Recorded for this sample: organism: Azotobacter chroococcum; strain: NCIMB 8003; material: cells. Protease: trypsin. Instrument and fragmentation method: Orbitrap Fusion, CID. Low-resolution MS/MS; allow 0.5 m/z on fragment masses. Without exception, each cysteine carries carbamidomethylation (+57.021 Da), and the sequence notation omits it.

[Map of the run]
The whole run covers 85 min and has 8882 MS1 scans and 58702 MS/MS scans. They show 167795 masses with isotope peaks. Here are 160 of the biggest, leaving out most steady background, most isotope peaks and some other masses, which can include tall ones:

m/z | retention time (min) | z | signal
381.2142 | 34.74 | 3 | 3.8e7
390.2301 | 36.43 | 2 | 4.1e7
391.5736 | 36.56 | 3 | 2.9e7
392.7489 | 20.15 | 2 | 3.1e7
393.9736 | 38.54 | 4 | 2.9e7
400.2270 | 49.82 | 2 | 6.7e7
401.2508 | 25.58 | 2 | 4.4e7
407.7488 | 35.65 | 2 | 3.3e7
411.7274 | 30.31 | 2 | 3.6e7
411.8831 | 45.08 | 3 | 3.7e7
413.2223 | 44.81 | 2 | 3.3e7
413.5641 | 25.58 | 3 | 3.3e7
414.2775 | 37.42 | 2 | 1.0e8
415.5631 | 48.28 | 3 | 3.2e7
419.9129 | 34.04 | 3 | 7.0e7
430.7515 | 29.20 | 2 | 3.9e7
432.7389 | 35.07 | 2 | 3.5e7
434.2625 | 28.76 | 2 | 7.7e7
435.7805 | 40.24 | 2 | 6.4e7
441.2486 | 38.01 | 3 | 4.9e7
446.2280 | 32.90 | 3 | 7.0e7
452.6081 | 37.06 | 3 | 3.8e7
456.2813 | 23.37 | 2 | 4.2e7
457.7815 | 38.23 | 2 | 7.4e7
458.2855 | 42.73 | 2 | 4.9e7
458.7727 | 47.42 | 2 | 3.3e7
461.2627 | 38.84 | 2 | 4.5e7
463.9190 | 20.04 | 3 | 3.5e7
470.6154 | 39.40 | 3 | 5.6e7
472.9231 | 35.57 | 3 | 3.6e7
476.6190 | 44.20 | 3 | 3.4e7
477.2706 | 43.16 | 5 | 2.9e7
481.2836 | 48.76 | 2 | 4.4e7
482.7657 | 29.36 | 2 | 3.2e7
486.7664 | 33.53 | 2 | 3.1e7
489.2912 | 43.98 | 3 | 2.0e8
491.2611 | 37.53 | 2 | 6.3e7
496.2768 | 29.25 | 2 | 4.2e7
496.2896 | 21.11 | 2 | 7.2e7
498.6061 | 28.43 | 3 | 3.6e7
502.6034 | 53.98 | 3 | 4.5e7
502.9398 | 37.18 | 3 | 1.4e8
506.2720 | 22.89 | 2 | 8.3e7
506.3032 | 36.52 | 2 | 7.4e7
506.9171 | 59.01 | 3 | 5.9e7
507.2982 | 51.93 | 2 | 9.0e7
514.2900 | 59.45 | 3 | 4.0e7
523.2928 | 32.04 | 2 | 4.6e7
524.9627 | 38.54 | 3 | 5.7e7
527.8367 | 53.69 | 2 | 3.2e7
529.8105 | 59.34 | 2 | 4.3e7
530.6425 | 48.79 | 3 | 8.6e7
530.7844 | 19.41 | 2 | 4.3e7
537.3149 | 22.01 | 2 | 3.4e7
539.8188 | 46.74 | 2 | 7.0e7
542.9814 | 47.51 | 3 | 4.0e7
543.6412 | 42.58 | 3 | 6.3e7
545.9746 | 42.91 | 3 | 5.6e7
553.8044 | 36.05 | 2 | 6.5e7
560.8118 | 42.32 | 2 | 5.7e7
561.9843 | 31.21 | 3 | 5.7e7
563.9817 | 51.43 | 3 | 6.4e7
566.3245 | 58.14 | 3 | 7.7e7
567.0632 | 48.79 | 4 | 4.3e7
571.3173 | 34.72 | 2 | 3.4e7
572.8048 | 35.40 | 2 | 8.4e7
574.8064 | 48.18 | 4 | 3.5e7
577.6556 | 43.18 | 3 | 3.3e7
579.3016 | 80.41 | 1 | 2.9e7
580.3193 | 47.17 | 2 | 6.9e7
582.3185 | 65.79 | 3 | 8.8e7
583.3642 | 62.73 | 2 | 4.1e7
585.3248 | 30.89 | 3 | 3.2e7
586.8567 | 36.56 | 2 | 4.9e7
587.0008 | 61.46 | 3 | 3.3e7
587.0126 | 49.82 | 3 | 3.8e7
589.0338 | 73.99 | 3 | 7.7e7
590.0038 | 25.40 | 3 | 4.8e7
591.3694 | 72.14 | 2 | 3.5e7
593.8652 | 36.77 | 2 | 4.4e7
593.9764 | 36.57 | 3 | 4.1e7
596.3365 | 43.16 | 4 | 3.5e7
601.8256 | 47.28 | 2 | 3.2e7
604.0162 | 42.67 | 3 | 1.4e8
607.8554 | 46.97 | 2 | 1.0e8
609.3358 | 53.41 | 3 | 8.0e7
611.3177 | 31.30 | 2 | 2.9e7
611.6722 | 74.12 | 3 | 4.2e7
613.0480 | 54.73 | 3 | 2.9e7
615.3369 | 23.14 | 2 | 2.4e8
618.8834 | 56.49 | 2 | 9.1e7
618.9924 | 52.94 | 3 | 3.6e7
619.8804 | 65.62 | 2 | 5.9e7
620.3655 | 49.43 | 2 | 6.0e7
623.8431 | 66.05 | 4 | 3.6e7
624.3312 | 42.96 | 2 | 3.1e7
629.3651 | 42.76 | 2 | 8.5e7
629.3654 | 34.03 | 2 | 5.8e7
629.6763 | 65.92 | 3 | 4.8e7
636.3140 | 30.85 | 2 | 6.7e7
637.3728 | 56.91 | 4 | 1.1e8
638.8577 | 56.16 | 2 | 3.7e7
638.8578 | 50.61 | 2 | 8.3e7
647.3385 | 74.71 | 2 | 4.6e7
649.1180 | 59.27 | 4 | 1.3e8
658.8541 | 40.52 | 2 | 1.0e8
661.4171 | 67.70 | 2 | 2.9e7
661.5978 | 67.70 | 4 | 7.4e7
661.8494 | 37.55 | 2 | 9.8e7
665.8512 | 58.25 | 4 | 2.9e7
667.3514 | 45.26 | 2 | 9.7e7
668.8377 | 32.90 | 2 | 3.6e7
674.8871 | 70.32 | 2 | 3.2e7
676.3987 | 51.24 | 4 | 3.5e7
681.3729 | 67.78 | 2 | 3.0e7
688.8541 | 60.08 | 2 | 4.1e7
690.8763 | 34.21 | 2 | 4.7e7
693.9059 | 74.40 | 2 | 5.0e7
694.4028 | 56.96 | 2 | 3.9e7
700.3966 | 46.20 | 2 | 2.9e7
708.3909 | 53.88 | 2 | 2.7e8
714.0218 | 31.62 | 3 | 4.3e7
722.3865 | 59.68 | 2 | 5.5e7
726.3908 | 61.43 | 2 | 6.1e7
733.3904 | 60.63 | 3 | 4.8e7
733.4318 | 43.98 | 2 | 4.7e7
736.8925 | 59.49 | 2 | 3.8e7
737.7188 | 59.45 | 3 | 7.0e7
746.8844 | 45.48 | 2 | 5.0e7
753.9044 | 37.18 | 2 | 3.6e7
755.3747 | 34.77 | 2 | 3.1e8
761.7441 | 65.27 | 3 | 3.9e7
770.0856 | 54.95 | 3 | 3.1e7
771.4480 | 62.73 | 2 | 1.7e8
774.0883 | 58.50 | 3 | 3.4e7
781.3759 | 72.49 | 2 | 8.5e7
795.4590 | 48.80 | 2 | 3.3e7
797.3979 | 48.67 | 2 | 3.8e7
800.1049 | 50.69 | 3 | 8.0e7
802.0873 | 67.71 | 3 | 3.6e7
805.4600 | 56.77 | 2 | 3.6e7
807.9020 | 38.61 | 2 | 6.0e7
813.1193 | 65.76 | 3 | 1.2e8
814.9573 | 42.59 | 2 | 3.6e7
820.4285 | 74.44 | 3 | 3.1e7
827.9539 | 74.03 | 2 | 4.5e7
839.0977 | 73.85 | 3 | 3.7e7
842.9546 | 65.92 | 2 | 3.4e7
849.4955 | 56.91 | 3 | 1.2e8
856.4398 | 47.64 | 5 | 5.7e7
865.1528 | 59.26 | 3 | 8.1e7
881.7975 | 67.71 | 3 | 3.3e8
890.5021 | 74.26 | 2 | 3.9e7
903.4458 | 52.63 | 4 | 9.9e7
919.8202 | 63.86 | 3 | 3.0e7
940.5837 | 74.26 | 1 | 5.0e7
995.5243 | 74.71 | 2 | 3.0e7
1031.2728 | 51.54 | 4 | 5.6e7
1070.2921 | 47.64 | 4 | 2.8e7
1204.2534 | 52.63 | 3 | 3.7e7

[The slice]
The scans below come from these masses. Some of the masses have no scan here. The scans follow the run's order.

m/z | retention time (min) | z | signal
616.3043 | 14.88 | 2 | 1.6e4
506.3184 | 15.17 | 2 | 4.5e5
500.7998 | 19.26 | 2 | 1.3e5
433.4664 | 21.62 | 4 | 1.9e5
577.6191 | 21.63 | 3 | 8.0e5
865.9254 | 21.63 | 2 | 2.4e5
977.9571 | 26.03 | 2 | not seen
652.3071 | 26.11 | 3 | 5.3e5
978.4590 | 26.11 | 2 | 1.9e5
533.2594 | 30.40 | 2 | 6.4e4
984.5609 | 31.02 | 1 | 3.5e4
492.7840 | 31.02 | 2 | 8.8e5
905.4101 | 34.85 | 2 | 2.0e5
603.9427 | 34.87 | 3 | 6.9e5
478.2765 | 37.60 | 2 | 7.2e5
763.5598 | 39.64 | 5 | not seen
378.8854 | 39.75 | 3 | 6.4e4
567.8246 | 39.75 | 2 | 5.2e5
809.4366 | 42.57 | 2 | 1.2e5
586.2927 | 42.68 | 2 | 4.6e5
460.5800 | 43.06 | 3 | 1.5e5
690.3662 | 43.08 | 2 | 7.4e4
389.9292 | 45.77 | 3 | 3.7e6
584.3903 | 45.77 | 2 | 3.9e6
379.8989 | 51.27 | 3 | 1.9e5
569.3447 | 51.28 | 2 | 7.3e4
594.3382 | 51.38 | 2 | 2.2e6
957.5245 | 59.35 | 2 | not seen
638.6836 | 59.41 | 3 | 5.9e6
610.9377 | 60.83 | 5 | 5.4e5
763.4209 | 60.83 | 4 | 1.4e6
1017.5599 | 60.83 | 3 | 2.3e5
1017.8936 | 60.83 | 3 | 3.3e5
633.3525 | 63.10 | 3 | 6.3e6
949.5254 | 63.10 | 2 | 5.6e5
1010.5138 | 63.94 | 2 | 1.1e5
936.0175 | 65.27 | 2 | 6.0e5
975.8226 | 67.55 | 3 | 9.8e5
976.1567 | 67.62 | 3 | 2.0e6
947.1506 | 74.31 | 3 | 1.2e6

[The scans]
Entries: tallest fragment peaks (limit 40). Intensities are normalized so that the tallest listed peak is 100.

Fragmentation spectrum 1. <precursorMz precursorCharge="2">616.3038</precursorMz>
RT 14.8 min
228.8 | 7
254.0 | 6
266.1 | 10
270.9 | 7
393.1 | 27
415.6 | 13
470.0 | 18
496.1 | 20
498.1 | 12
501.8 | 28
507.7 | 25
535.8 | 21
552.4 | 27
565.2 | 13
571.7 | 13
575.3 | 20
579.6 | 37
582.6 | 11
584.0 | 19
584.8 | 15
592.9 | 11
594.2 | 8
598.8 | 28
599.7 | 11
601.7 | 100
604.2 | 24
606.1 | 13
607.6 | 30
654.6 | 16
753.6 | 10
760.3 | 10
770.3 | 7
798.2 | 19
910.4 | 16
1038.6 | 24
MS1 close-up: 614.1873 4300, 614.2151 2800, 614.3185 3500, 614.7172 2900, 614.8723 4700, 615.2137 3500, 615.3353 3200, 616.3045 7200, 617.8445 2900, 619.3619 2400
Proposed peptide: none found

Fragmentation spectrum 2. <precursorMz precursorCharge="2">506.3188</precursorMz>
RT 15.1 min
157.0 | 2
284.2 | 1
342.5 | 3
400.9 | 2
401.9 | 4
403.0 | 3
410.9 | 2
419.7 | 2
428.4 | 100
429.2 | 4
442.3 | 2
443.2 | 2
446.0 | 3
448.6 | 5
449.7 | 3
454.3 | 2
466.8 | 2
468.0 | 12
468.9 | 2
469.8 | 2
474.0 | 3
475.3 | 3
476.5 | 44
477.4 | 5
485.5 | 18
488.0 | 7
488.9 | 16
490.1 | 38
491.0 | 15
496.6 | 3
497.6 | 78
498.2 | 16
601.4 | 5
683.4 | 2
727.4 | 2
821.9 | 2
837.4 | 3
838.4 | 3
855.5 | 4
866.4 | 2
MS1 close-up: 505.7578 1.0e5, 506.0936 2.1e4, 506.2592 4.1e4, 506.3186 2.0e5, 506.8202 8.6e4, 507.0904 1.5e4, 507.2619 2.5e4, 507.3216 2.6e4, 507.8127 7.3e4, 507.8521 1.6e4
Proposed peptide: REKLRPGR [0.85]
Peak assignments: 485.5 -> y4; 855.5 -> y7 +EKL; 428.4 -> y7(2+); 683.4 -> b5; 157.0 -> y1-H2O; 497.6 -> parent-H2O(2+); 498.2 -> parent-NH3(2+)

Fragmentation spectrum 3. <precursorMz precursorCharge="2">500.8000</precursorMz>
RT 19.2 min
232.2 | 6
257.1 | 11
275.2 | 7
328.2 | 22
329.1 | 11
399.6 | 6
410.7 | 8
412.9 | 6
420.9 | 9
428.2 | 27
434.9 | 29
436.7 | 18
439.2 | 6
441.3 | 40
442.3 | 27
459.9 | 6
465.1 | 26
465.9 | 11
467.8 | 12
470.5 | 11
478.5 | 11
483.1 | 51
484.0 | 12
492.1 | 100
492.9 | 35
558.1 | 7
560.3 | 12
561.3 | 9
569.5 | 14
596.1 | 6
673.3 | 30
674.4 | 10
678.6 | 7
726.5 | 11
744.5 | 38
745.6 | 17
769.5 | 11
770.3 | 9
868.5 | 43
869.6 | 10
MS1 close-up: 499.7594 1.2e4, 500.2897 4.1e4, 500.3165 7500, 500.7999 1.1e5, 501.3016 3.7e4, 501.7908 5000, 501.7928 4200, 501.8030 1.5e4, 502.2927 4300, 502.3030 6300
Proposed peptide: AGKALKEAVN [0.99]
Peak assignments: 232.2 -> y2 +VN; 560.3 -> y5 +KEA; 673.3 -> y6 +L; 744.5 -> y7 +A; 436.7 -> y8(2+) +K; 257.1 -> b3 +AGK; 328.2 -> b4 +A; 441.3 -> b5 +L; 569.5 -> b6 +K; 769.5 -> b8 +EA; 868.5 -> b9 +V; 434.9 -> b9(2+); 492.1 -> parent-H2O(2+); 674.4 -> y6 isotope; 745.6 -> y7 isotope; 869.6 -> b9 isotope

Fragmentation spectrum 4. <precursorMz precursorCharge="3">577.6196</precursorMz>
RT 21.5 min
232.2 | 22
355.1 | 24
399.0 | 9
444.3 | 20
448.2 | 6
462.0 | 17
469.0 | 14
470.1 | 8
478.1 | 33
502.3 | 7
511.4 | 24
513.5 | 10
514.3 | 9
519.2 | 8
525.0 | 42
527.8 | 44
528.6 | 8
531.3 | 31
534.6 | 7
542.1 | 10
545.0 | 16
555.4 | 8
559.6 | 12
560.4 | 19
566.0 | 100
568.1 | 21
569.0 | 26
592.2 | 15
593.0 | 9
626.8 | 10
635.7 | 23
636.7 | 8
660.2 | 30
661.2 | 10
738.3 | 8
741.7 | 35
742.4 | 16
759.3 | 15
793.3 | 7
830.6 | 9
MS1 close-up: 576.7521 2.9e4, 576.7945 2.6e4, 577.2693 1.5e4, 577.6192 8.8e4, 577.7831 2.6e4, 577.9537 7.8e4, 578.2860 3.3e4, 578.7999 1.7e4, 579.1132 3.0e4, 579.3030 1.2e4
Proposed peptide: QQSPHVHSAVESPDGR [0.99]
Peak assignments: 232.2 -> y2 +GR; 444.3 -> y4 +PD; 531.3 -> y5 +S; 660.2 -> y6 +E; 759.3 -> y7 +V; 830.6 -> y8 +A; 527.8 -> y10(2+) +HS; 738.3 -> y14(2+); 741.7 -> b14-H2O(2+); 661.2 -> y6 isotope

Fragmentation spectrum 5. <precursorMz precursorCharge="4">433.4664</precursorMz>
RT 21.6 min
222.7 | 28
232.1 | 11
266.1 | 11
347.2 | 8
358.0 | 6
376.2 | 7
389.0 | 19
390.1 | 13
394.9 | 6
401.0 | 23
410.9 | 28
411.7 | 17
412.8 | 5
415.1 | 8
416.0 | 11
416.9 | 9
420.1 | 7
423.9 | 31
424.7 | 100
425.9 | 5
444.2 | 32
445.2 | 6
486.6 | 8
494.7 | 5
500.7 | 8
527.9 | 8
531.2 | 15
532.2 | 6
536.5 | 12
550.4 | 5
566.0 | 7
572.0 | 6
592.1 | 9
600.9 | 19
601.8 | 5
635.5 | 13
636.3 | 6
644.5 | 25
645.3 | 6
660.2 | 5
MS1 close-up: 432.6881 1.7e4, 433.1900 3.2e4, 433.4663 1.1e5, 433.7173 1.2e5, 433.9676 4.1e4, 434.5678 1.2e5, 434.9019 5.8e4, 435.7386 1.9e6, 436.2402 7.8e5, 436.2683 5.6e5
Same neutral mass as scan 4, at another charge and at about the same time. Shared peaks include scan 4's y2, y4 and y5.
Proposed peptide: QQSPHVHSAVESPDGR [0.99]
Peak assignments: 232.1 -> y2 +GR; 347.2 -> y3 +D; 444.2 -> y4 +P; 222.7 -> y4(2+); 531.2 -> y5 +S; 266.1 -> y5(2+); 416.0 -> y8(2+) +AVE; 536.5 -> b10(2+); 600.9 -> b11(2+) +E; 401.0 -> b11(3+); 644.5 -> b12(2+) +S; 500.7 -> b14(3+) +PD; 635.5 -> b12-H2O(2+); 445.2 -> y4 isotope; 532.2 -> y5 isotope

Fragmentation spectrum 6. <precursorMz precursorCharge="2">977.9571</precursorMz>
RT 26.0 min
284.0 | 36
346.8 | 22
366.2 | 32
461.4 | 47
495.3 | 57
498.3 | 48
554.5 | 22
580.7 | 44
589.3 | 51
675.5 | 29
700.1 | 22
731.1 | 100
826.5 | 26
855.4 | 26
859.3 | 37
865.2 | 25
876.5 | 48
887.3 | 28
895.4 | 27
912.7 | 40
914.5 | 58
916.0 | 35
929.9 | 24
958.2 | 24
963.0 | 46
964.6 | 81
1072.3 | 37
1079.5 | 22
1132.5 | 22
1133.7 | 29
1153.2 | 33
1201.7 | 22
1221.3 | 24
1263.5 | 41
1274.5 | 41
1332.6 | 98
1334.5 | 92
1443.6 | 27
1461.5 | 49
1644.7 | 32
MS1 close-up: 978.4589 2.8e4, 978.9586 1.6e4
Proposed peptide: MYAEQAESGEAAQGGEKAK [0.90]
Peak assignments: 589.3 -> y6; 859.3 -> y9 +AAQ; 1132.5 -> y12 +SGE; 1332.6 -> y14 +AE; 731.1 -> y15(2+) +Q; 912.7 -> y18(2+) +YAE; 366.2 -> b3 +MYA; 1443.6 -> y15-NH3; 1079.5 -> b10-NH3; 1221.3 -> b12-NH3

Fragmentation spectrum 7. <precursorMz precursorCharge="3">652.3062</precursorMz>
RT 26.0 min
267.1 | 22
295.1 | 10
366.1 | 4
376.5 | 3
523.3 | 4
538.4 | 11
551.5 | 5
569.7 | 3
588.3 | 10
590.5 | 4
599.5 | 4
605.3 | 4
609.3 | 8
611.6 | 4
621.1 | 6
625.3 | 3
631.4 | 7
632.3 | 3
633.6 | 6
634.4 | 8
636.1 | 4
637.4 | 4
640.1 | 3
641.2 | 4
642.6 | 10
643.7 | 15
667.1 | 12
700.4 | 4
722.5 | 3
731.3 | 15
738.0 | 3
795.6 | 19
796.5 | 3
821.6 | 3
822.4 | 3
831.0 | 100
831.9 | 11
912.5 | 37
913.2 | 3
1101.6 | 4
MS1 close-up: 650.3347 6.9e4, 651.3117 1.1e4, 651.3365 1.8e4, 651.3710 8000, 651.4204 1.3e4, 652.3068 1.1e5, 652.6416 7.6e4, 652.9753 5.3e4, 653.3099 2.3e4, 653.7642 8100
The same neutral mass as scan 6, in a different charge state and at about the same time. The peaks in common include that scan's b3, y15(2+) and y18(2+).
Proposed peptide: MYAEQAESGEAAQGGEKAK [0.90]
Peak assignments: 523.3 -> y11(2+); 631.4 -> y13(2+) +ES; 667.1 -> y14(2+) +A; 731.3 -> y15(2+) +Q; 795.6 -> y16(2+) +E; 831.0 -> y17(2+) +A; 912.5 -> y18(2+) +Y; 295.1 -> b2 +MY; 366.1 -> b3 +A; 700.4 -> y7-NH3; 605.3 -> b5-H2O; 267.1 -> a2

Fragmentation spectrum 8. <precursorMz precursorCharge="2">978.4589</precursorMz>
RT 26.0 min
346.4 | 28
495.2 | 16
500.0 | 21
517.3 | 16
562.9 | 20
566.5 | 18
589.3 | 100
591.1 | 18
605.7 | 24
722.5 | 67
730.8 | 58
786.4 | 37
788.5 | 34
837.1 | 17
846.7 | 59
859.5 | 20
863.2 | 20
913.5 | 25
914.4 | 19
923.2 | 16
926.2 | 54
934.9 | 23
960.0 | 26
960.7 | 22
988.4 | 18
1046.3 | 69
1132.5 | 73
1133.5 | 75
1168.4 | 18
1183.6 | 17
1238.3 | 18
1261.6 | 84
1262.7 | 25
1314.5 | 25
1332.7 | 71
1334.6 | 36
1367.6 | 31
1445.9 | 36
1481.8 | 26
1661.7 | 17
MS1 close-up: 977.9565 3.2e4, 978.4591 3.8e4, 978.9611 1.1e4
Proposed peptide: MYAEQAESGEAAQGGEKAK with an M+1 precursor [0.99]
Peak assignments: 346.4 -> y3 +KAK; 589.3 -> y6 +GGE; 788.5 -> y8 +AQ; 859.5 -> y9 +A; 988.4 -> y10 +E; 1132.5 -> y12 +SG; 1261.6 -> y13 +E; 1332.7 -> y14 +A; 730.8 -> y15(2+) +Q; 495.2 -> b4; 1238.3 -> b12; 1262.7 -> y13 isotope

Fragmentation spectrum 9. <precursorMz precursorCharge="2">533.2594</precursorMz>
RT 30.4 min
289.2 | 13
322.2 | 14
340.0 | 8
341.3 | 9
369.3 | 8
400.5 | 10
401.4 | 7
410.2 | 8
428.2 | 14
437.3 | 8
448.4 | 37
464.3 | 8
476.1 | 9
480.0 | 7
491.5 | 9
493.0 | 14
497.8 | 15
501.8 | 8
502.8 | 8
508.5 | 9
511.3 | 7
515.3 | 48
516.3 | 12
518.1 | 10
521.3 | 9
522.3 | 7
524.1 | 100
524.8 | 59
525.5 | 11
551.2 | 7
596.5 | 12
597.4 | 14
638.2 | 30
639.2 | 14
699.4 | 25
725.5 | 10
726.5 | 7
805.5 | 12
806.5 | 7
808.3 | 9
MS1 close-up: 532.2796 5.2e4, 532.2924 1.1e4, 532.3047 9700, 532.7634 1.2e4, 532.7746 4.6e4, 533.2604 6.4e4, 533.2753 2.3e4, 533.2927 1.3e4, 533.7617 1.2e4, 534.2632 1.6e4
Proposed peptide: GLSGLSNDM[Oxidation]R [0.75]
Peak assignments: 322.2 -> y2 +M[Oxidation]R; 437.3 -> y3 +D; 551.2 -> y4 +N; 638.2 -> y5 +S; 808.3 -> y7 +GL; 448.4 -> y8(2+) +S; 428.2 -> b5; 515.3 -> b6 +S; 410.2 -> b5-H2O; 524.1 -> parent-H2O(2+); 516.3 -> b6 isotope; 639.2 -> y5 isotope

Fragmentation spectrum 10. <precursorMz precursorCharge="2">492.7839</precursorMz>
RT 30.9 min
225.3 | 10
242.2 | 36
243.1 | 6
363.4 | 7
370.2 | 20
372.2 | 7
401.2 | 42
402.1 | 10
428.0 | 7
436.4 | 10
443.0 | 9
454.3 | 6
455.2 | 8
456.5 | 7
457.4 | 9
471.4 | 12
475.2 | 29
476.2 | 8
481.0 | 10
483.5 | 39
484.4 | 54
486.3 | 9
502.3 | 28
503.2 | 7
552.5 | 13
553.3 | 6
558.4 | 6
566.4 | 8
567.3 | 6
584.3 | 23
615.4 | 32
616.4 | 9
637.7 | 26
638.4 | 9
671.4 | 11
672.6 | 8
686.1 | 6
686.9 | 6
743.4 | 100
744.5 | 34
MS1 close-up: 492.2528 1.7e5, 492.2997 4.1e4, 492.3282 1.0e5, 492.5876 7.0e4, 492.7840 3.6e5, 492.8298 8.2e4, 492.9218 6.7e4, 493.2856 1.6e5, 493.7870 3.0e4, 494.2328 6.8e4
Proposed peptide: LQQLTPER [0.99]
Peak assignments: 401.2 -> y3 +PER; 502.3 -> y4 +T; 615.4 -> y5 +L; 743.4 -> y6 +Q; 372.2 -> y6(2+); 436.4 -> y7(2+) +Q; 242.2 -> b2 +LQ; 370.2 -> b3 +Q; 584.3 -> b5 +LT; 225.3 -> b2-NH3; 566.4 -> b5-H2O; 402.1 -> y3 isotope; 503.2 -> y4 isotope; 616.4 -> y5 isotope; 744.5 -> y6 isotope

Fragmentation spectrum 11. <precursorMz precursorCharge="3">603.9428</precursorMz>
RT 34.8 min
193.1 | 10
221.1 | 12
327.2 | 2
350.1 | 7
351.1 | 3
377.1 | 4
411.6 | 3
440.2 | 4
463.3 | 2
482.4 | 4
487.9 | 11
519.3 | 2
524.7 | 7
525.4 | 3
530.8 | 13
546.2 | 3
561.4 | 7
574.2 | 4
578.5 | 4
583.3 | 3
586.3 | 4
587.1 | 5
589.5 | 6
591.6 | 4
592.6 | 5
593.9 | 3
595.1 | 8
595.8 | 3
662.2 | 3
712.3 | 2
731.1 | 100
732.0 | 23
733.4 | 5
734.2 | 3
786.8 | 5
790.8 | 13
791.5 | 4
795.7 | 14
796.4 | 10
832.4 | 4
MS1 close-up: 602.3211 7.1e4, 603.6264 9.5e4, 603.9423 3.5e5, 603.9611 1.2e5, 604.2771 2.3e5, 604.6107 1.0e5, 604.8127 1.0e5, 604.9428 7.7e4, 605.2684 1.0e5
Proposed peptide: GYEPADARLSDEDESR [0.90]
Peak assignments: 589.5 -> y10(2+); 731.1 -> y13(2+) +PAD; 795.7 -> y14(2+) +E; 221.1 -> b2 +GY; 350.1 -> b3 +E; 193.1 -> a2; 530.8 -> b10(2+) or y14(3+)

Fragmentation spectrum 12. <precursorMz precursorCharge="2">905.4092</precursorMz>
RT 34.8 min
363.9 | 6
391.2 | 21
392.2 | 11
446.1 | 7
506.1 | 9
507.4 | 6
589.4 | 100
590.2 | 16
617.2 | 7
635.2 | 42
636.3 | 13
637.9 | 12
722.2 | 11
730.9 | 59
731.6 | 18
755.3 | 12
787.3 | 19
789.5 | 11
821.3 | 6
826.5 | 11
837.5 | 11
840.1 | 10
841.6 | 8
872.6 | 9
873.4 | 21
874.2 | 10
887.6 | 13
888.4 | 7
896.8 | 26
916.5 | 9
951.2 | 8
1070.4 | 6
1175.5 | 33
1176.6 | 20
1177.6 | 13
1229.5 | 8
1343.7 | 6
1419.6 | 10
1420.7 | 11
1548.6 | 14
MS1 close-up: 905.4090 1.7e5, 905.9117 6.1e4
Proposed peptide: GYEPADARLSDEDESR [0.90]
Peak assignments: 391.2 -> y3 +ESR; 506.1 -> y4 +D; 635.2 -> y5 +E; 837.5 -> y7 +SD; 589.4 -> y10(2+) +ARL; 730.9 -> y13(2+) +PAD; 1175.5 -> b11; 1419.6 -> b13 +ED; 1548.6 -> b14 +E; 617.2 -> y5-H2O; 637.9 -> y11-H2O(2+); 636.3 -> y5 isotope; 1176.6 -> b11 isotope

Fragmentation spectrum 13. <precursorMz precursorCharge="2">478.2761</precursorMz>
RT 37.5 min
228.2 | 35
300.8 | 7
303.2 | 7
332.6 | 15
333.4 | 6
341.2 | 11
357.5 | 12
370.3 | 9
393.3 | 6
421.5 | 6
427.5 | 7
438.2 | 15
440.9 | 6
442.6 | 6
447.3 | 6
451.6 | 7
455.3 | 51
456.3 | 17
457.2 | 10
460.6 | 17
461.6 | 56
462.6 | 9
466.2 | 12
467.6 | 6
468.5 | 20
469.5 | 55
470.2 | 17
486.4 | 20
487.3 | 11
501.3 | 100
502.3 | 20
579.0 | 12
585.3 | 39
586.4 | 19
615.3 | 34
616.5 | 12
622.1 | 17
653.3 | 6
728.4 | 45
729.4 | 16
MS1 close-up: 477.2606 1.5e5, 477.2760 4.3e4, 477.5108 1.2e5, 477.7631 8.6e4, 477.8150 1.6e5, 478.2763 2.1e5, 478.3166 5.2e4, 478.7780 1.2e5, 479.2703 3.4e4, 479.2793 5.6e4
Proposed peptide: LNLNPTAGR [0.99]
Peak assignments: 303.2 -> y3 +AGR; 501.3 -> y5 +PT; 615.3 -> y6 +N; 728.4 -> y7 +L; 228.2 -> b2 +LN; 341.2 -> b3 +L; 455.3 -> b4 +N; 653.3 -> b6 +PT; 438.2 -> b4-NH3; 469.5 -> parent-H2O(2+); 456.3 -> b4 isotope; 502.3 -> y5 isotope; 616.5 -> y6 isotope; 729.4 -> y7 isotope

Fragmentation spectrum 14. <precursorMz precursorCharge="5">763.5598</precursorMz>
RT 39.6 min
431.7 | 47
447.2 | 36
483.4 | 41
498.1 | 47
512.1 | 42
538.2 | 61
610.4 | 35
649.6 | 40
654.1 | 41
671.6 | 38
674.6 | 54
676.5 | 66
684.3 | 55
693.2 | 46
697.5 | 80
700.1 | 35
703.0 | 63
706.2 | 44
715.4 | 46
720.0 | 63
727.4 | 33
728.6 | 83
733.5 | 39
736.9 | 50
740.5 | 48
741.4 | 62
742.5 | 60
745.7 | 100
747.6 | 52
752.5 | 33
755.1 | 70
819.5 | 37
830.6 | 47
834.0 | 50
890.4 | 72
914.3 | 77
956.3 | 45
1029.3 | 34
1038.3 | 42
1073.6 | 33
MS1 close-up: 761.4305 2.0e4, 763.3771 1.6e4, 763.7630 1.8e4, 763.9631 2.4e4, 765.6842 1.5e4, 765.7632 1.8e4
Proposed peptide: no reliable match

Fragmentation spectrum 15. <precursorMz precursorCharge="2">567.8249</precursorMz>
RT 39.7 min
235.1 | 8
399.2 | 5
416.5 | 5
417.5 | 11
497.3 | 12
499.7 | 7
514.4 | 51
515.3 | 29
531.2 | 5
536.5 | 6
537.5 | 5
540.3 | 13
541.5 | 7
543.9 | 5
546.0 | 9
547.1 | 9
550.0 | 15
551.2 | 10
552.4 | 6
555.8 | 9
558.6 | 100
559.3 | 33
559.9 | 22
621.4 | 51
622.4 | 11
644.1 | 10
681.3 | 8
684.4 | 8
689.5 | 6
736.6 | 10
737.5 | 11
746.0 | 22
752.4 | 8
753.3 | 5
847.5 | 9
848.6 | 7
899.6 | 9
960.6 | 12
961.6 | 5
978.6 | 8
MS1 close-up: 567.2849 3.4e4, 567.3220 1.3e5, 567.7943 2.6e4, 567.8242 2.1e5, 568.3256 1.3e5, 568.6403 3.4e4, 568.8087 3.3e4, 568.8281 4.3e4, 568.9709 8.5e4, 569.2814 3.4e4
Proposed peptide: RIEDVAYLR [0.95]
Peak assignments: 621.4 -> y5; 736.6 -> y6 +D; 978.6 -> y8 +IE; 399.2 -> b3 +RIE; 514.4 -> b4 +D; 684.4 -> b6 +VA; 847.5 -> b7 +Y; 960.6 -> b8 +L; 497.3 -> b4-NH3; 558.6 -> parent-H2O(2+); 622.4 -> y5 isotope

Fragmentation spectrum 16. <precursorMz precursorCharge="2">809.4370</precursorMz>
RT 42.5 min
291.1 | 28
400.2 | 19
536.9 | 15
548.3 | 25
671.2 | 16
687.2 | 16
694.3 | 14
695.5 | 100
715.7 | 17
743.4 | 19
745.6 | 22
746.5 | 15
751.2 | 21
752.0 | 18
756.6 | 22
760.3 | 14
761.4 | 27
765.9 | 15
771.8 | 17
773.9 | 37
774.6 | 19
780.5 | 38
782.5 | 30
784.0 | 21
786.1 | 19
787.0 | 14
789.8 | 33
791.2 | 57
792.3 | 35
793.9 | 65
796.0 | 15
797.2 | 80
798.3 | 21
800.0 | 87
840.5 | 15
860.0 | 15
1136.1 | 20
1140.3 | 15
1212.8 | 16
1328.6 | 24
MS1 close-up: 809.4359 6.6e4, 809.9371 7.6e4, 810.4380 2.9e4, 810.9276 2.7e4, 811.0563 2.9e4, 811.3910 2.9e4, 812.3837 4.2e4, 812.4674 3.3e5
Proposed peptide: VETGDSLRLVAADSGK [0.90]
Peak assignments: 291.1 -> y3 +SGK; 548.3 -> y6 +AAD; 760.3 -> y8 +LV; 695.5 -> y14(2+); 1212.8 -> b12; 743.4 -> y8-NH3; 840.5 -> b8-H2O; 800.0 -> parent-H2O(2+)

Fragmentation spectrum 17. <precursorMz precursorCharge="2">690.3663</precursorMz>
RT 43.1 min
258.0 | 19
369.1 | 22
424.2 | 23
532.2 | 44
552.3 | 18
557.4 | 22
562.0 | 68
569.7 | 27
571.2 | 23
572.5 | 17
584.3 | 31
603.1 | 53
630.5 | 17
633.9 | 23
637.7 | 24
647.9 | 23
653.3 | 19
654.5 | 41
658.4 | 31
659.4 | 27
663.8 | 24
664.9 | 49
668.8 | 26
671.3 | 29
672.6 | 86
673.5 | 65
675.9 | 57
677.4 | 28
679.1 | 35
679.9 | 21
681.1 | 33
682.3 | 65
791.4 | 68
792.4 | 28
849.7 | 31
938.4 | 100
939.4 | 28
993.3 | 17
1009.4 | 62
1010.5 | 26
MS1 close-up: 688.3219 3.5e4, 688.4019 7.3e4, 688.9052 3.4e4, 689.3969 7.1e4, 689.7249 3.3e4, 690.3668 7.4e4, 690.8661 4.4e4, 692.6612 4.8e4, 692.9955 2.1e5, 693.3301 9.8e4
Proposed peptide: TGVIAFTSAYHGR [0.99]
Peak assignments: 369.1 -> y3 +HGR; 532.2 -> y4 +Y; 603.1 -> y5 +A; 791.4 -> y7 +TS; 938.4 -> y8 +F; 1009.4 -> y9 +A; 562.0 -> y10(2+) +I; 258.0 -> b3 +TGV; 424.2 -> b5-H2O; 571.2 -> b6-H2O; 681.1 -> parent-H2O(2+); 682.3 -> parent-NH3(2+); 792.4 -> y7 isotope; 939.4 -> y8 isotope; 1010.5 -> y9 isotope

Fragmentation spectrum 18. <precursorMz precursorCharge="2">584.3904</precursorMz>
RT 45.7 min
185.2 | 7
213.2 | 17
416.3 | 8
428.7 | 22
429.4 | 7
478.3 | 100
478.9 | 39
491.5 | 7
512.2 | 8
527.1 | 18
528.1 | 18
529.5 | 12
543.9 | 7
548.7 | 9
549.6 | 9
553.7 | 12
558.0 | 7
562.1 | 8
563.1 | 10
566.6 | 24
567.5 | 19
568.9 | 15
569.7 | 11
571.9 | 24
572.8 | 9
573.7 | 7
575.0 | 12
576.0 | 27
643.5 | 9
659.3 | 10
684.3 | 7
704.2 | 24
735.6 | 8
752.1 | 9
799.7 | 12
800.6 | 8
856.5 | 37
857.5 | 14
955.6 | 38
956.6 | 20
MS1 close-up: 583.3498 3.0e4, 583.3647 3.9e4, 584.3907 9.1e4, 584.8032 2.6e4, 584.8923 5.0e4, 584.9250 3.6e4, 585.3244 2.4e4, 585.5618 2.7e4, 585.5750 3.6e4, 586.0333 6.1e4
Proposed peptide: LVVGGVNLIKR [0.99]
Peak assignments: 416.3 -> y3 +IKR; 529.5 -> y4 +L; 643.5 -> y5 +N; 799.7 -> y7 +GV; 856.5 -> y8 +G; 428.7 -> y8(2+); 955.6 -> y9 +V; 478.3 -> y9(2+); 528.1 -> y10(2+) +V; 213.2 -> b2 +LV; 735.6 -> b8-NH3; 185.2 -> a2; 857.5 -> y8 isotope; 956.6 -> y9 isotope

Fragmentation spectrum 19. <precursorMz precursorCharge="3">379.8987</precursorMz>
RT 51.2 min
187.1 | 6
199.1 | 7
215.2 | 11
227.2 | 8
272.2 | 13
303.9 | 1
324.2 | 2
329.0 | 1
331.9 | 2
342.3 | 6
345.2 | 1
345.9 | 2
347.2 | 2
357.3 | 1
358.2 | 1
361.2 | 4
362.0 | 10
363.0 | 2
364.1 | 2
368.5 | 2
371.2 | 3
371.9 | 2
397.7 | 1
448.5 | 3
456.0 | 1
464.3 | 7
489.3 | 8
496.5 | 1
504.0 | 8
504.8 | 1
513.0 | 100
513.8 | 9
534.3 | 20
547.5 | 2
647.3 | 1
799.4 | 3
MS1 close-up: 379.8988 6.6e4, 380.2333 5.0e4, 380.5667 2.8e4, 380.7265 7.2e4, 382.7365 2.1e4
Proposed peptide: LPKFGFTSLK [0.99]
Peak assignments: 448.5 -> y4; 799.4 -> y7 +FGF; 464.3 -> y8(2+) +K; 513.0 -> y9(2+) +P; 342.3 -> y9(3+); 272.2 -> b5(2+); 504.0 -> y9-H2O(2+)

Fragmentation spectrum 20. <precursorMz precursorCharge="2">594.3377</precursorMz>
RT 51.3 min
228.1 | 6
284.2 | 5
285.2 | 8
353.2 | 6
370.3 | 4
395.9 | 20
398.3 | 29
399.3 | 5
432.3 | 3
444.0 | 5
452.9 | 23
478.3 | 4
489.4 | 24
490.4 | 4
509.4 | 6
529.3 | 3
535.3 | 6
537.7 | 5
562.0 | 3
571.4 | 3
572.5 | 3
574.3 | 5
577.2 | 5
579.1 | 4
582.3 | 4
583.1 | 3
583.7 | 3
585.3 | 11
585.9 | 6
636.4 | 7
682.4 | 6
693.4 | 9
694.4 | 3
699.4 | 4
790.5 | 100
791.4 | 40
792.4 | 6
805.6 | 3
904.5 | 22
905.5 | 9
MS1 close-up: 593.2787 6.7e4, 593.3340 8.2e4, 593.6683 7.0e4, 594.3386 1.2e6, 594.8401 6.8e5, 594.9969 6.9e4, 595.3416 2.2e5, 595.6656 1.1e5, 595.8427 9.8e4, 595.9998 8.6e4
Proposed peptide: LGINPGFGGTVR [0.99]
Peak assignments: 432.3 -> y4; 489.4 -> y5 +G; 636.4 -> y6 +F; 693.4 -> y7 +G; 790.5 -> y8 +P; 395.9 -> y8(2+); 904.5 -> y9 +N; 452.9 -> y9(2+); 509.4 -> y10(2+) +I; 284.2 -> b3 +LGI; 398.3 -> b4 +N; 699.4 -> b7 +PGF; 478.3 -> b5-NH3; 535.3 -> b6-NH3; 682.4 -> b7-NH3; 370.3 -> a4; 585.3 -> parent-H2O(2+); 399.3 -> b4 isotope; 490.4 -> y5 isotope; 694.4 -> y7 isotope; 791.4 -> y8 isotope; 905.5 -> y9 isotope

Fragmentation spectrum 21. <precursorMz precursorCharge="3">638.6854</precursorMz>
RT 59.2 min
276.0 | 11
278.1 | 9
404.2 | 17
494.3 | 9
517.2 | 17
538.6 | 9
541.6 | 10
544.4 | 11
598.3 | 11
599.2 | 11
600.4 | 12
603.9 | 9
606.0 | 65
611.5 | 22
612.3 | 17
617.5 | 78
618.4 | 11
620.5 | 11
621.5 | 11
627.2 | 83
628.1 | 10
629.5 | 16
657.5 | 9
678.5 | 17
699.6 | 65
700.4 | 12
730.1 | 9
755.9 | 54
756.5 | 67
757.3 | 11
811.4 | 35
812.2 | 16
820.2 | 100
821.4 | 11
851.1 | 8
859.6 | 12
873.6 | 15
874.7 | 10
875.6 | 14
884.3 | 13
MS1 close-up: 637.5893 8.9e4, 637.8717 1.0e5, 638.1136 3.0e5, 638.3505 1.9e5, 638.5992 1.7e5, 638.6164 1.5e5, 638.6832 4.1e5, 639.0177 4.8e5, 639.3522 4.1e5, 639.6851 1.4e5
Proposed peptide: M[Oxidation]QQLNPAEISEIIKQR [0.99]
Peak assignments: 544.4 -> y4; 657.5 -> y5 +I; 873.6 -> y7 +SE; 494.3 -> y8(2+) +I; 699.6 -> y12(2+); 755.9 -> y13(2+) +L; 820.2 -> y14(2+) +Q; 884.3 -> y15(2+) +Q; 276.0 -> b2 +M[Oxidation]Q; 404.2 -> b3 +Q; 517.2 -> b4 +L; 629.5 -> b11(2+); 620.5 -> b11-H2O(2+); 874.7 -> y7 isotope

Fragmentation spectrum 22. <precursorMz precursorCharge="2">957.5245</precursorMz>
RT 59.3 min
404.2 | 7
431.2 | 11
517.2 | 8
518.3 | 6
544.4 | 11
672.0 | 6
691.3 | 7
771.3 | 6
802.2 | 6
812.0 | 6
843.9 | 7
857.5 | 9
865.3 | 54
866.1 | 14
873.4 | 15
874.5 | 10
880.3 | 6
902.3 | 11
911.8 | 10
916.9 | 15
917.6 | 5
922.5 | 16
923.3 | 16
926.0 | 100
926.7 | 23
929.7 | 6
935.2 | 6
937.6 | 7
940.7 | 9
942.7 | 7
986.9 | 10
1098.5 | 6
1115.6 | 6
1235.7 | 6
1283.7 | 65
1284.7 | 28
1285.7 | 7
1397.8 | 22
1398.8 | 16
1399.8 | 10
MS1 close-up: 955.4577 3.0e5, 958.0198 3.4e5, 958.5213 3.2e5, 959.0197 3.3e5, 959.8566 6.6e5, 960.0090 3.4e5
The same neutral mass as scan 21, at another charge and at about the same time. The peaks in common include scan 21's b3, b4, y4 and y7.
Proposed peptide: M[Oxidation]QQLNPAEISEIIKQR [0.99]
Peak assignments: 431.2 -> y3 +KQR; 544.4 -> y4 +I; 873.4 -> y7 +SEI; 986.9 -> y8 +I; 1115.6 -> y9 +E; 1283.7 -> y11 +PA; 1397.8 -> y12 +N; 404.2 -> b3 +M[Oxidation]QQ; 517.2 -> b4 +L; 1098.5 -> y9-NH3; 771.3 -> a7; 874.5 -> y7 isotope; 1284.7 -> y11 isotope; 1398.8 -> y12 isotope

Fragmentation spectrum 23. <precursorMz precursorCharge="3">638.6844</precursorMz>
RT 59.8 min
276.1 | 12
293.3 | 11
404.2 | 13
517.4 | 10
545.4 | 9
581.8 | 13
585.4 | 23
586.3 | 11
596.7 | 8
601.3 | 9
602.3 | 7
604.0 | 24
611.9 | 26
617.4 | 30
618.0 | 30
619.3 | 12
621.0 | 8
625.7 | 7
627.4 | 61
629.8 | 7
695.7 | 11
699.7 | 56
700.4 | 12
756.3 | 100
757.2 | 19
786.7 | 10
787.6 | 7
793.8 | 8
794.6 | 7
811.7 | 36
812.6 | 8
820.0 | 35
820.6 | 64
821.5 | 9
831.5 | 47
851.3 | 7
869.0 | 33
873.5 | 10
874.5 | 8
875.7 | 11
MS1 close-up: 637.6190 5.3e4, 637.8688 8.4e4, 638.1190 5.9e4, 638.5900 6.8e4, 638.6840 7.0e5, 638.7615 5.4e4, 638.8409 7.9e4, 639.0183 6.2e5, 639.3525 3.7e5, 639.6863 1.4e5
The same precursor as scan 21. Shared peaks include that scan's b2, b3, b4, b11(2+), y7, y12(2+), y13(2+) and y14(2+).
Proposed peptide: M[Oxidation]QQLNPAEISEIIKQR [0.90]
Peak assignments: 786.7 -> y6; 873.5 -> y7 +S; 699.7 -> y12(2+); 756.3 -> y13(2+) +L; 820.0 -> y14(2+) +Q; 276.1 -> b2 +M[Oxidation]Q; 404.2 -> b3 +Q; 517.4 -> b4 +L; 629.8 -> b11(2+); 700.4 -> a6

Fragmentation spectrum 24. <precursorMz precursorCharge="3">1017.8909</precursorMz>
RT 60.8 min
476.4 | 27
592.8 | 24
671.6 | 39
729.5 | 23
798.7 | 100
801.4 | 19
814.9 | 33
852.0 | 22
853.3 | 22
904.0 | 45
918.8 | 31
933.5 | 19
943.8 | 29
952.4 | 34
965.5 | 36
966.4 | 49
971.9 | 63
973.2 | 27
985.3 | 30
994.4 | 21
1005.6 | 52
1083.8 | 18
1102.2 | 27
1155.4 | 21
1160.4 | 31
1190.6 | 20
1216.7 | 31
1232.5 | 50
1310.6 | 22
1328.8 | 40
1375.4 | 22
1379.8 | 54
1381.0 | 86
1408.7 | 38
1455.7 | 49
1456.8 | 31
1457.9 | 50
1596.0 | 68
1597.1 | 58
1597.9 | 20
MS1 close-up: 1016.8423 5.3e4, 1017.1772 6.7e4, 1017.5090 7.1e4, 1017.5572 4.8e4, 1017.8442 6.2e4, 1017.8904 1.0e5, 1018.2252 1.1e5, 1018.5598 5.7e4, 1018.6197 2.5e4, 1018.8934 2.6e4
Proposed peptide: IAGHKAQMNYDLIPAVIYTHPEIATVGK with an M+1 precursor [0.90]
Peak assignments: 1328.8 -> y12; 1596.0 -> y15 +PAV; 798.7 -> y15(2+); 1455.7 -> b13; 918.8 -> b17(2+); 1232.5 -> b22(2+); 476.4 -> b9(2+) or y9(2+); 933.5 -> b9-H2O or y9-H2O; 1456.8 -> b13 isotope; 1597.1 -> y15 isotope

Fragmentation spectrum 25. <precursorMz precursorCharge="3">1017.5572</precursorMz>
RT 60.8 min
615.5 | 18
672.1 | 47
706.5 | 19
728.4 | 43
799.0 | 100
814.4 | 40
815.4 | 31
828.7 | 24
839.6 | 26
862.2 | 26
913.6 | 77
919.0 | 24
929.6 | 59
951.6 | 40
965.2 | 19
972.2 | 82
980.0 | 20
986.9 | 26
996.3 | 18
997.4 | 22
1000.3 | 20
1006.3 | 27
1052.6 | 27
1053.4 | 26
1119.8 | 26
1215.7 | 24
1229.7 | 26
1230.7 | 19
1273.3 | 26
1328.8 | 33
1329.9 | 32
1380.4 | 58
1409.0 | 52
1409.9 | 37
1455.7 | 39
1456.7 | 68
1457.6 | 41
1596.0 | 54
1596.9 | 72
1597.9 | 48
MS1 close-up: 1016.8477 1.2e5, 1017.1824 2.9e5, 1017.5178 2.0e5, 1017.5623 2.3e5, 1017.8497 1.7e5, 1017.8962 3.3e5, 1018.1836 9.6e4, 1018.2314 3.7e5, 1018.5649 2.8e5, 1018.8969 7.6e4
Proposed peptide: IAGHKAQMNYDLIPAVIYTHPEIATVGK [0.90]
Peak assignments: 814.4 -> y8; 951.6 -> y9 +H; 1052.6 -> y10 +T; 1215.7 -> y11 +Y; 1328.8 -> y12 +I; 1596.0 -> y15 +PAV; 980.0 -> y27(3+); 706.5 -> b7; 1229.7 -> b11; 615.5 -> b11(2+); 672.1 -> b12(2+) +L; 1455.7 -> b13 +I; 728.4 -> b13(2+); 862.2 -> b16(2+) +PAV; 919.0 -> b17(2+) +I; 1000.3 -> b18(2+) +Y; 1230.7 -> b11 isotope; 1329.9 -> y12 isotope

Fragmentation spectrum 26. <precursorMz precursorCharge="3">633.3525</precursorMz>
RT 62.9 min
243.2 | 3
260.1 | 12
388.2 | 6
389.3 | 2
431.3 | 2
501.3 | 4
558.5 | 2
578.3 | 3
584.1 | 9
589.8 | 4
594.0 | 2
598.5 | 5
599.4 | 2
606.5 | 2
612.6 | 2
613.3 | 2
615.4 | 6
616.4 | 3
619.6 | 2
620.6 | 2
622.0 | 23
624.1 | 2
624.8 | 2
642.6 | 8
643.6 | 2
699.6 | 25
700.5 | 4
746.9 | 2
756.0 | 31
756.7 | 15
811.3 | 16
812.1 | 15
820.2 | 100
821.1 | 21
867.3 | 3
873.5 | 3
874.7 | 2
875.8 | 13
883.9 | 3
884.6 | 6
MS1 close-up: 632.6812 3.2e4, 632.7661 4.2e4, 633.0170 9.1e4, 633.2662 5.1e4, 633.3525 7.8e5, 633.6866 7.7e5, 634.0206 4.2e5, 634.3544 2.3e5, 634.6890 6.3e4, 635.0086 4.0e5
Relative to scan 23, the neutral mass is about 16.00 Da lighter. The peaks in common include scan 23's y7, y12(2+), y13(2+) and y14(2+). Moved by the same mass: scan 23's b2 to 260.1, b3 to 388.2, b4 to 501.3.
Proposed peptide: MQQLNPAEISEIIKQR [0.99]
Peak assignments: 431.3 -> y3 +KQR; 873.5 -> y7; 558.5 -> y9(2+) +EI; 642.6 -> y11(2+) +PA; 699.6 -> y12(2+) +N; 756.0 -> y13(2+) +L; 820.2 -> y14(2+) +Q; 883.9 -> y15(2+) +Q; 589.8 -> y15(3+); 260.1 -> b2 +MQ; 388.2 -> b3 +Q; 501.3 -> b4 +L; 615.4 -> b5 +N; 243.2 -> b2-NH3; 584.1 -> y15-H2O(3+) or y15-NH3(3+); 811.3 -> y14-H2O(2+) or y14-NH3(2+); 874.7 -> y7 isotope

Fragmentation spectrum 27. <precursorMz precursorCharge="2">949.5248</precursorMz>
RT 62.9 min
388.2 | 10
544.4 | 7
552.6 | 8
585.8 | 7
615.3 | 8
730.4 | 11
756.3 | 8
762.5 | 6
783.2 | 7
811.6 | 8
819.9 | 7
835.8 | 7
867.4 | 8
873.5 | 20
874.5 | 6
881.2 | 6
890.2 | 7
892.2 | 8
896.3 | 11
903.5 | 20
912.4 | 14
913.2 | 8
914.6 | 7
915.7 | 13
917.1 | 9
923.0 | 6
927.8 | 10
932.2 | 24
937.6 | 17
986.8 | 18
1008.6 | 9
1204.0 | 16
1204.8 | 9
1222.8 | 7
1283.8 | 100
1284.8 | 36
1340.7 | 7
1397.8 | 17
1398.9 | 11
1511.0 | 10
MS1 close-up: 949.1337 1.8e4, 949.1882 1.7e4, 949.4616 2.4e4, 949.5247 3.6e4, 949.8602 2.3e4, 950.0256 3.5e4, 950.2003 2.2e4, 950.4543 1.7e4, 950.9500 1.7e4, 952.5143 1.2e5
The same neutral mass as scan 26, in a different charge state and at about the same time. Recurring here: that scan's b3, b5, y7, y13(2+) and y14(2+).
Proposed peptide: MQQLNPAEISEIIKQR [0.99]
Peak assignments: 544.4 -> y4; 873.5 -> y7 +SEI; 986.8 -> y8 +I; 1283.8 -> y11 +PAE; 1397.8 -> y12 +N; 1511.0 -> y13 +L; 756.3 -> y13(2+); 819.9 -> y14(2+) +Q; 388.2 -> b3 +MQQ; 615.3 -> b5 +LN; 912.4 -> b8 +PAE; 1008.6 -> b9-NH3; 874.5 -> y7 isotope; 913.2 -> b8 isotope; 1284.8 -> y11 isotope; 1398.9 -> y12 isotope

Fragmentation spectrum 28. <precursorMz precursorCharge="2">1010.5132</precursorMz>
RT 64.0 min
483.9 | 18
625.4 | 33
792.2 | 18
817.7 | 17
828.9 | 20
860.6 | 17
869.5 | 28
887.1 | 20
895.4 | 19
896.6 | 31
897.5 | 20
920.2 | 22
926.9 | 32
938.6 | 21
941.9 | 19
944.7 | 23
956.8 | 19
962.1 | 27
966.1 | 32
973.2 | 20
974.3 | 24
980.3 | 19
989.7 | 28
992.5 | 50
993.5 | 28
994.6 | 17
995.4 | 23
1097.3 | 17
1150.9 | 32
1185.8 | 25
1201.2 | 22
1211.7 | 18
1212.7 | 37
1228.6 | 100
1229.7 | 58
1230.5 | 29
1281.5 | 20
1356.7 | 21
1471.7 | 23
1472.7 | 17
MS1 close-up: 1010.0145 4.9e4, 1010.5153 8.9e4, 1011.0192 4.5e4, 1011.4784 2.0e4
Proposed peptide: SLVFTDKPDFMIGNSYGK with an M+1 precursor [0.90]
Peak assignments: 625.4 -> y6; 869.5 -> y8 +MI; 1228.6 -> y11 +PDF; 1356.7 -> y12 +K; 1471.7 -> y13 +D; 1281.5 -> b11; 1211.7 -> y11-NH3; 860.6 -> a8 or y15(2+); 1229.7 -> y11 isotope; 1472.7 -> y13 isotope

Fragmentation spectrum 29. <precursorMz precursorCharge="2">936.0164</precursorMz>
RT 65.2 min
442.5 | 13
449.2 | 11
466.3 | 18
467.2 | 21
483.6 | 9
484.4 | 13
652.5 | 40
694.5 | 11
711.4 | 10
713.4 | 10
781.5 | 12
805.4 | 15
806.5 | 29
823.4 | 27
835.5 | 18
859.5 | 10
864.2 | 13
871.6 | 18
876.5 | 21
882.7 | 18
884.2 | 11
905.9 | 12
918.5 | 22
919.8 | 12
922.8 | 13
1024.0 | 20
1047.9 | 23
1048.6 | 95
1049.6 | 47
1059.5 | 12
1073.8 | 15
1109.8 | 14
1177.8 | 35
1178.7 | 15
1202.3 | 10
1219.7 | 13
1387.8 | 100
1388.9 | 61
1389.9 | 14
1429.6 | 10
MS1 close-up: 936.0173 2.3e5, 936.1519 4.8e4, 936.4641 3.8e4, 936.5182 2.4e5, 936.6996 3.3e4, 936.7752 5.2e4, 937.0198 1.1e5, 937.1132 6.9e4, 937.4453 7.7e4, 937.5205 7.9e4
Proposed peptide: GSGPNAPIEPGLEPLPIGR [0.90]
Peak assignments: 652.5 -> y6; 781.5 -> y7 +E; 1048.6 -> y10 +PGL; 1177.8 -> y11 +E; 1387.8 -> y13 +PI; 835.5 -> y16(2+) +PNA; 864.2 -> y17(2+) +G; 484.4 -> b6; 823.4 -> b9 +PIE; 1219.7 -> b13; 1429.6 -> b15 +PL; 876.5 -> y8-H2O; 466.3 -> b6-H2O; 467.2 -> b6-NH3; 805.4 -> b9-H2O; 806.5 -> b9-NH3; 694.5 -> b8 or y13(2+); 1049.6 -> y10 isotope; 1178.7 -> y11 isotope; 1388.9 -> y13 isotope

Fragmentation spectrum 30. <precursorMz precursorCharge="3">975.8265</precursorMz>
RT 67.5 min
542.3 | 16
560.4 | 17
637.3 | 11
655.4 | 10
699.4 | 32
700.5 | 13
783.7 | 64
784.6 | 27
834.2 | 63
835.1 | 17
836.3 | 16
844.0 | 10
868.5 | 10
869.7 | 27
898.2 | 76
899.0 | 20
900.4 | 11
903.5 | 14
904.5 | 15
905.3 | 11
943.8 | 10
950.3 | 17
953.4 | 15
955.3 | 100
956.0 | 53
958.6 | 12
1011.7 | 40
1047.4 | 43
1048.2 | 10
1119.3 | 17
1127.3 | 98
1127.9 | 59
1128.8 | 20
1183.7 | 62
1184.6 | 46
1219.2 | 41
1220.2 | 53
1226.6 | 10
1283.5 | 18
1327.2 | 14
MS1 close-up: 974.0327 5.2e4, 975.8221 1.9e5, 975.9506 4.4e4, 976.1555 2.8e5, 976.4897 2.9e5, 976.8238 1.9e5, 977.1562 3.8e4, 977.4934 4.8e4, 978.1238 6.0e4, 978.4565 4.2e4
Proposed peptide: SSVSQAICALNGATPIEGDAFHPAENIR [0.99]
Peak assignments: 699.4 -> y6; 836.3 -> y7 +H; 1226.6 -> y11; 783.7 -> y14(2+) +PIE; 834.2 -> y15(2+) +T; 869.7 -> y16(2+) +A; 898.2 -> y17(2+) +G; 955.3 -> y18(2+) +N; 637.3 -> y18(3+); 1011.7 -> y19(2+) +L; 1047.4 -> y20(2+) +A; 1127.3 -> y21(2+) +C; 1183.7 -> y22(2+) +I; 1219.2 -> y23(2+) +A; 1283.5 -> y24(2+) +Q; 560.4 -> b6; 904.5 -> b9 +ICA; 542.3 -> b6-H2O; 655.4 -> b7-H2O; 700.5 -> y6 isotope

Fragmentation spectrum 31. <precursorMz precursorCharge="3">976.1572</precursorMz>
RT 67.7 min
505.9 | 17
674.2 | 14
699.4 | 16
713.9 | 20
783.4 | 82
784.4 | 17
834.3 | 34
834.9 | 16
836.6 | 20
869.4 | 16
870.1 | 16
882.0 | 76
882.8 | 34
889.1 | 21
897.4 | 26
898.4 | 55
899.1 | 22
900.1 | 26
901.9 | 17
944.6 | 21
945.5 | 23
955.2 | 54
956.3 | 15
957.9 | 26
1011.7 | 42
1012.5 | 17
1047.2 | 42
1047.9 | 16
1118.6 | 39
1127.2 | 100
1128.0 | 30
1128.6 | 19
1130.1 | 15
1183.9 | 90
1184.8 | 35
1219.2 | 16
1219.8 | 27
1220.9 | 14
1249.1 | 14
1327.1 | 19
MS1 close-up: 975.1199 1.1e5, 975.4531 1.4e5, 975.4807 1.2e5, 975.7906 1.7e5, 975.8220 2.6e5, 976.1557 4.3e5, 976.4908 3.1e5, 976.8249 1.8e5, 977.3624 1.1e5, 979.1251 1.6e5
Proposed peptide: SSVSQAICALNGATPIEGDAFHPAENIR with an M+1 precursor [0.85]
Peak assignments: 699.4 -> y6; 836.6 -> y7 +H; 783.4 -> y14(2+); 834.3 -> y15(2+) +T; 869.4 -> y16(2+) +A; 898.4 -> y17(2+) +G; 955.2 -> y18(2+) +N; 1011.7 -> y19(2+) +L; 1047.2 -> y20(2+) +A; 1127.2 -> y21(2+) +C; 1183.9 -> y22(2+) +I; 1219.2 -> y23(2+) +A; 1327.1 -> y25(2+) +SQ; 889.1 -> y17-H2O(2+)

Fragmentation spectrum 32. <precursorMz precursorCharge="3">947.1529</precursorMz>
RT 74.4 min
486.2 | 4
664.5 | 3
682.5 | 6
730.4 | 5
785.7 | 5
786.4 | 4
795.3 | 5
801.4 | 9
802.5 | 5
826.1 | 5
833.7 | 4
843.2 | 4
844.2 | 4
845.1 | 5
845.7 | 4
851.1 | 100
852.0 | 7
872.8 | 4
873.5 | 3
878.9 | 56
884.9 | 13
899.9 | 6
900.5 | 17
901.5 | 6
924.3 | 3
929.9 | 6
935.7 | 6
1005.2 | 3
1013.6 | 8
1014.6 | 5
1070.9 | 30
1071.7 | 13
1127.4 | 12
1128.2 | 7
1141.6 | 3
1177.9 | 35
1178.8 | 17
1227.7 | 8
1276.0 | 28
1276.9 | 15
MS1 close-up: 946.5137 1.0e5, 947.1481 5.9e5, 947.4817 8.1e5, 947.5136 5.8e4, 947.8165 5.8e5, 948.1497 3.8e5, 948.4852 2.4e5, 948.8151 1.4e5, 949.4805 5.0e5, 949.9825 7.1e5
Proposed peptide: MGTPVTINQVLDQETAQLVAEEMGHK [0.90]
Peak assignments: 730.4 -> y6; 801.4 -> y7 +A; 900.5 -> y8 +V; 1141.6 -> y10 +QL; 1070.9 -> y19(2+); 1127.4 -> y20(2+) +I; 1177.9 -> y21(2+) +T; 1276.0 -> y23(2+) +PV; 851.1 -> y23(3+); 884.9 -> y24(3+) +T; 486.2 -> b5; 878.9 -> y24-H2O(3+); 682.5 -> b7-H2O; 1013.6 -> y9 or y18(2+); 802.5 -> y7 isotope; 901.5 -> y8 isotope

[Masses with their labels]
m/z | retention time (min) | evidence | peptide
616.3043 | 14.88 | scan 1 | unknown
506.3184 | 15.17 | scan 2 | REKLRPGR
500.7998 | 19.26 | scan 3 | AGKALKEAVN
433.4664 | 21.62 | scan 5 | QQSPHVHSAVESPDGR
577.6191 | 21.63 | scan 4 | QQSPHVHSAVESPDGR
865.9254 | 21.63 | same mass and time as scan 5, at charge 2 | QQSPHVHSAVESPDGR
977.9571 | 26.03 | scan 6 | MYAEQAESGEAAQGGEKAK
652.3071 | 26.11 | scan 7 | MYAEQAESGEAAQGGEKAK
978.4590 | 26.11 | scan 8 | MYAEQAESGEAAQGGEKAK with an M+1 precursor
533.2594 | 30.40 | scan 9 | GLSGLSNDM[Oxidation]R (uncertain)
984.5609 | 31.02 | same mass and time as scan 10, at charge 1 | LQQLTPER
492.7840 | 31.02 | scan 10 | LQQLTPER
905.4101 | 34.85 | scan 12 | GYEPADARLSDEDESR
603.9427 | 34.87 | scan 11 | GYEPADARLSDEDESR
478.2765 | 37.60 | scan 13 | LNLNPTAGR
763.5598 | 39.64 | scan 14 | unknown
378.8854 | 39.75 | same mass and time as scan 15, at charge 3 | RIEDVAYLR
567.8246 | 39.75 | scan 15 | RIEDVAYLR
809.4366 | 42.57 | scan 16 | VETGDSLRLVAADSGK
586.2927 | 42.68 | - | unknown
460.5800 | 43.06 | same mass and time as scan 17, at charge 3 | TGVIAFTSAYHGR
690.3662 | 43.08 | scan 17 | TGVIAFTSAYHGR
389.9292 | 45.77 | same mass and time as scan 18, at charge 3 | LVVGGVNLIKR
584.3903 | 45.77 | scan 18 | LVVGGVNLIKR
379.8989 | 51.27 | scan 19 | LPKFGFTSLK
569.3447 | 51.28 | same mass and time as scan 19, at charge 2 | LPKFGFTSLK
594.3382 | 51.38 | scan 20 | LGINPGFGGTVR
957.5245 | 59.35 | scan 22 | M[Oxidation]QQLNPAEISEIIKQR
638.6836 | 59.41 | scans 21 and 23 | M[Oxidation]QQLNPAEISEIIKQR
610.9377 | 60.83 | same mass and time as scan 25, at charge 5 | IAGHKAQMNYDLIPAVIYTHPEIATVGK
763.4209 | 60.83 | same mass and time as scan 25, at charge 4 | IAGHKAQMNYDLIPAVIYTHPEIATVGK
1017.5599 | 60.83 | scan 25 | IAGHKAQMNYDLIPAVIYTHPEIATVGK
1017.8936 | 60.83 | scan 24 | IAGHKAQMNYDLIPAVIYTHPEIATVGK with an M+1 precursor
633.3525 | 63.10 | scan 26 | MQQLNPAEISEIIKQR
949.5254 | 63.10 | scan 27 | MQQLNPAEISEIIKQR
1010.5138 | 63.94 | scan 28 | SLVFTDKPDFMIGNSYGK with an M+1 precursor
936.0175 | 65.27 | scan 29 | GSGPNAPIEPGLEPLPIGR
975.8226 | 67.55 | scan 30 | SSVSQAICALNGATPIEGDAFHPAENIR
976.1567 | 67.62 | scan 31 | SSVSQAICALNGATPIEGDAFHPAENIR with an M+1 precursor
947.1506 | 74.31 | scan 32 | MGTPVTINQVLDQETAQLVAEEMGHK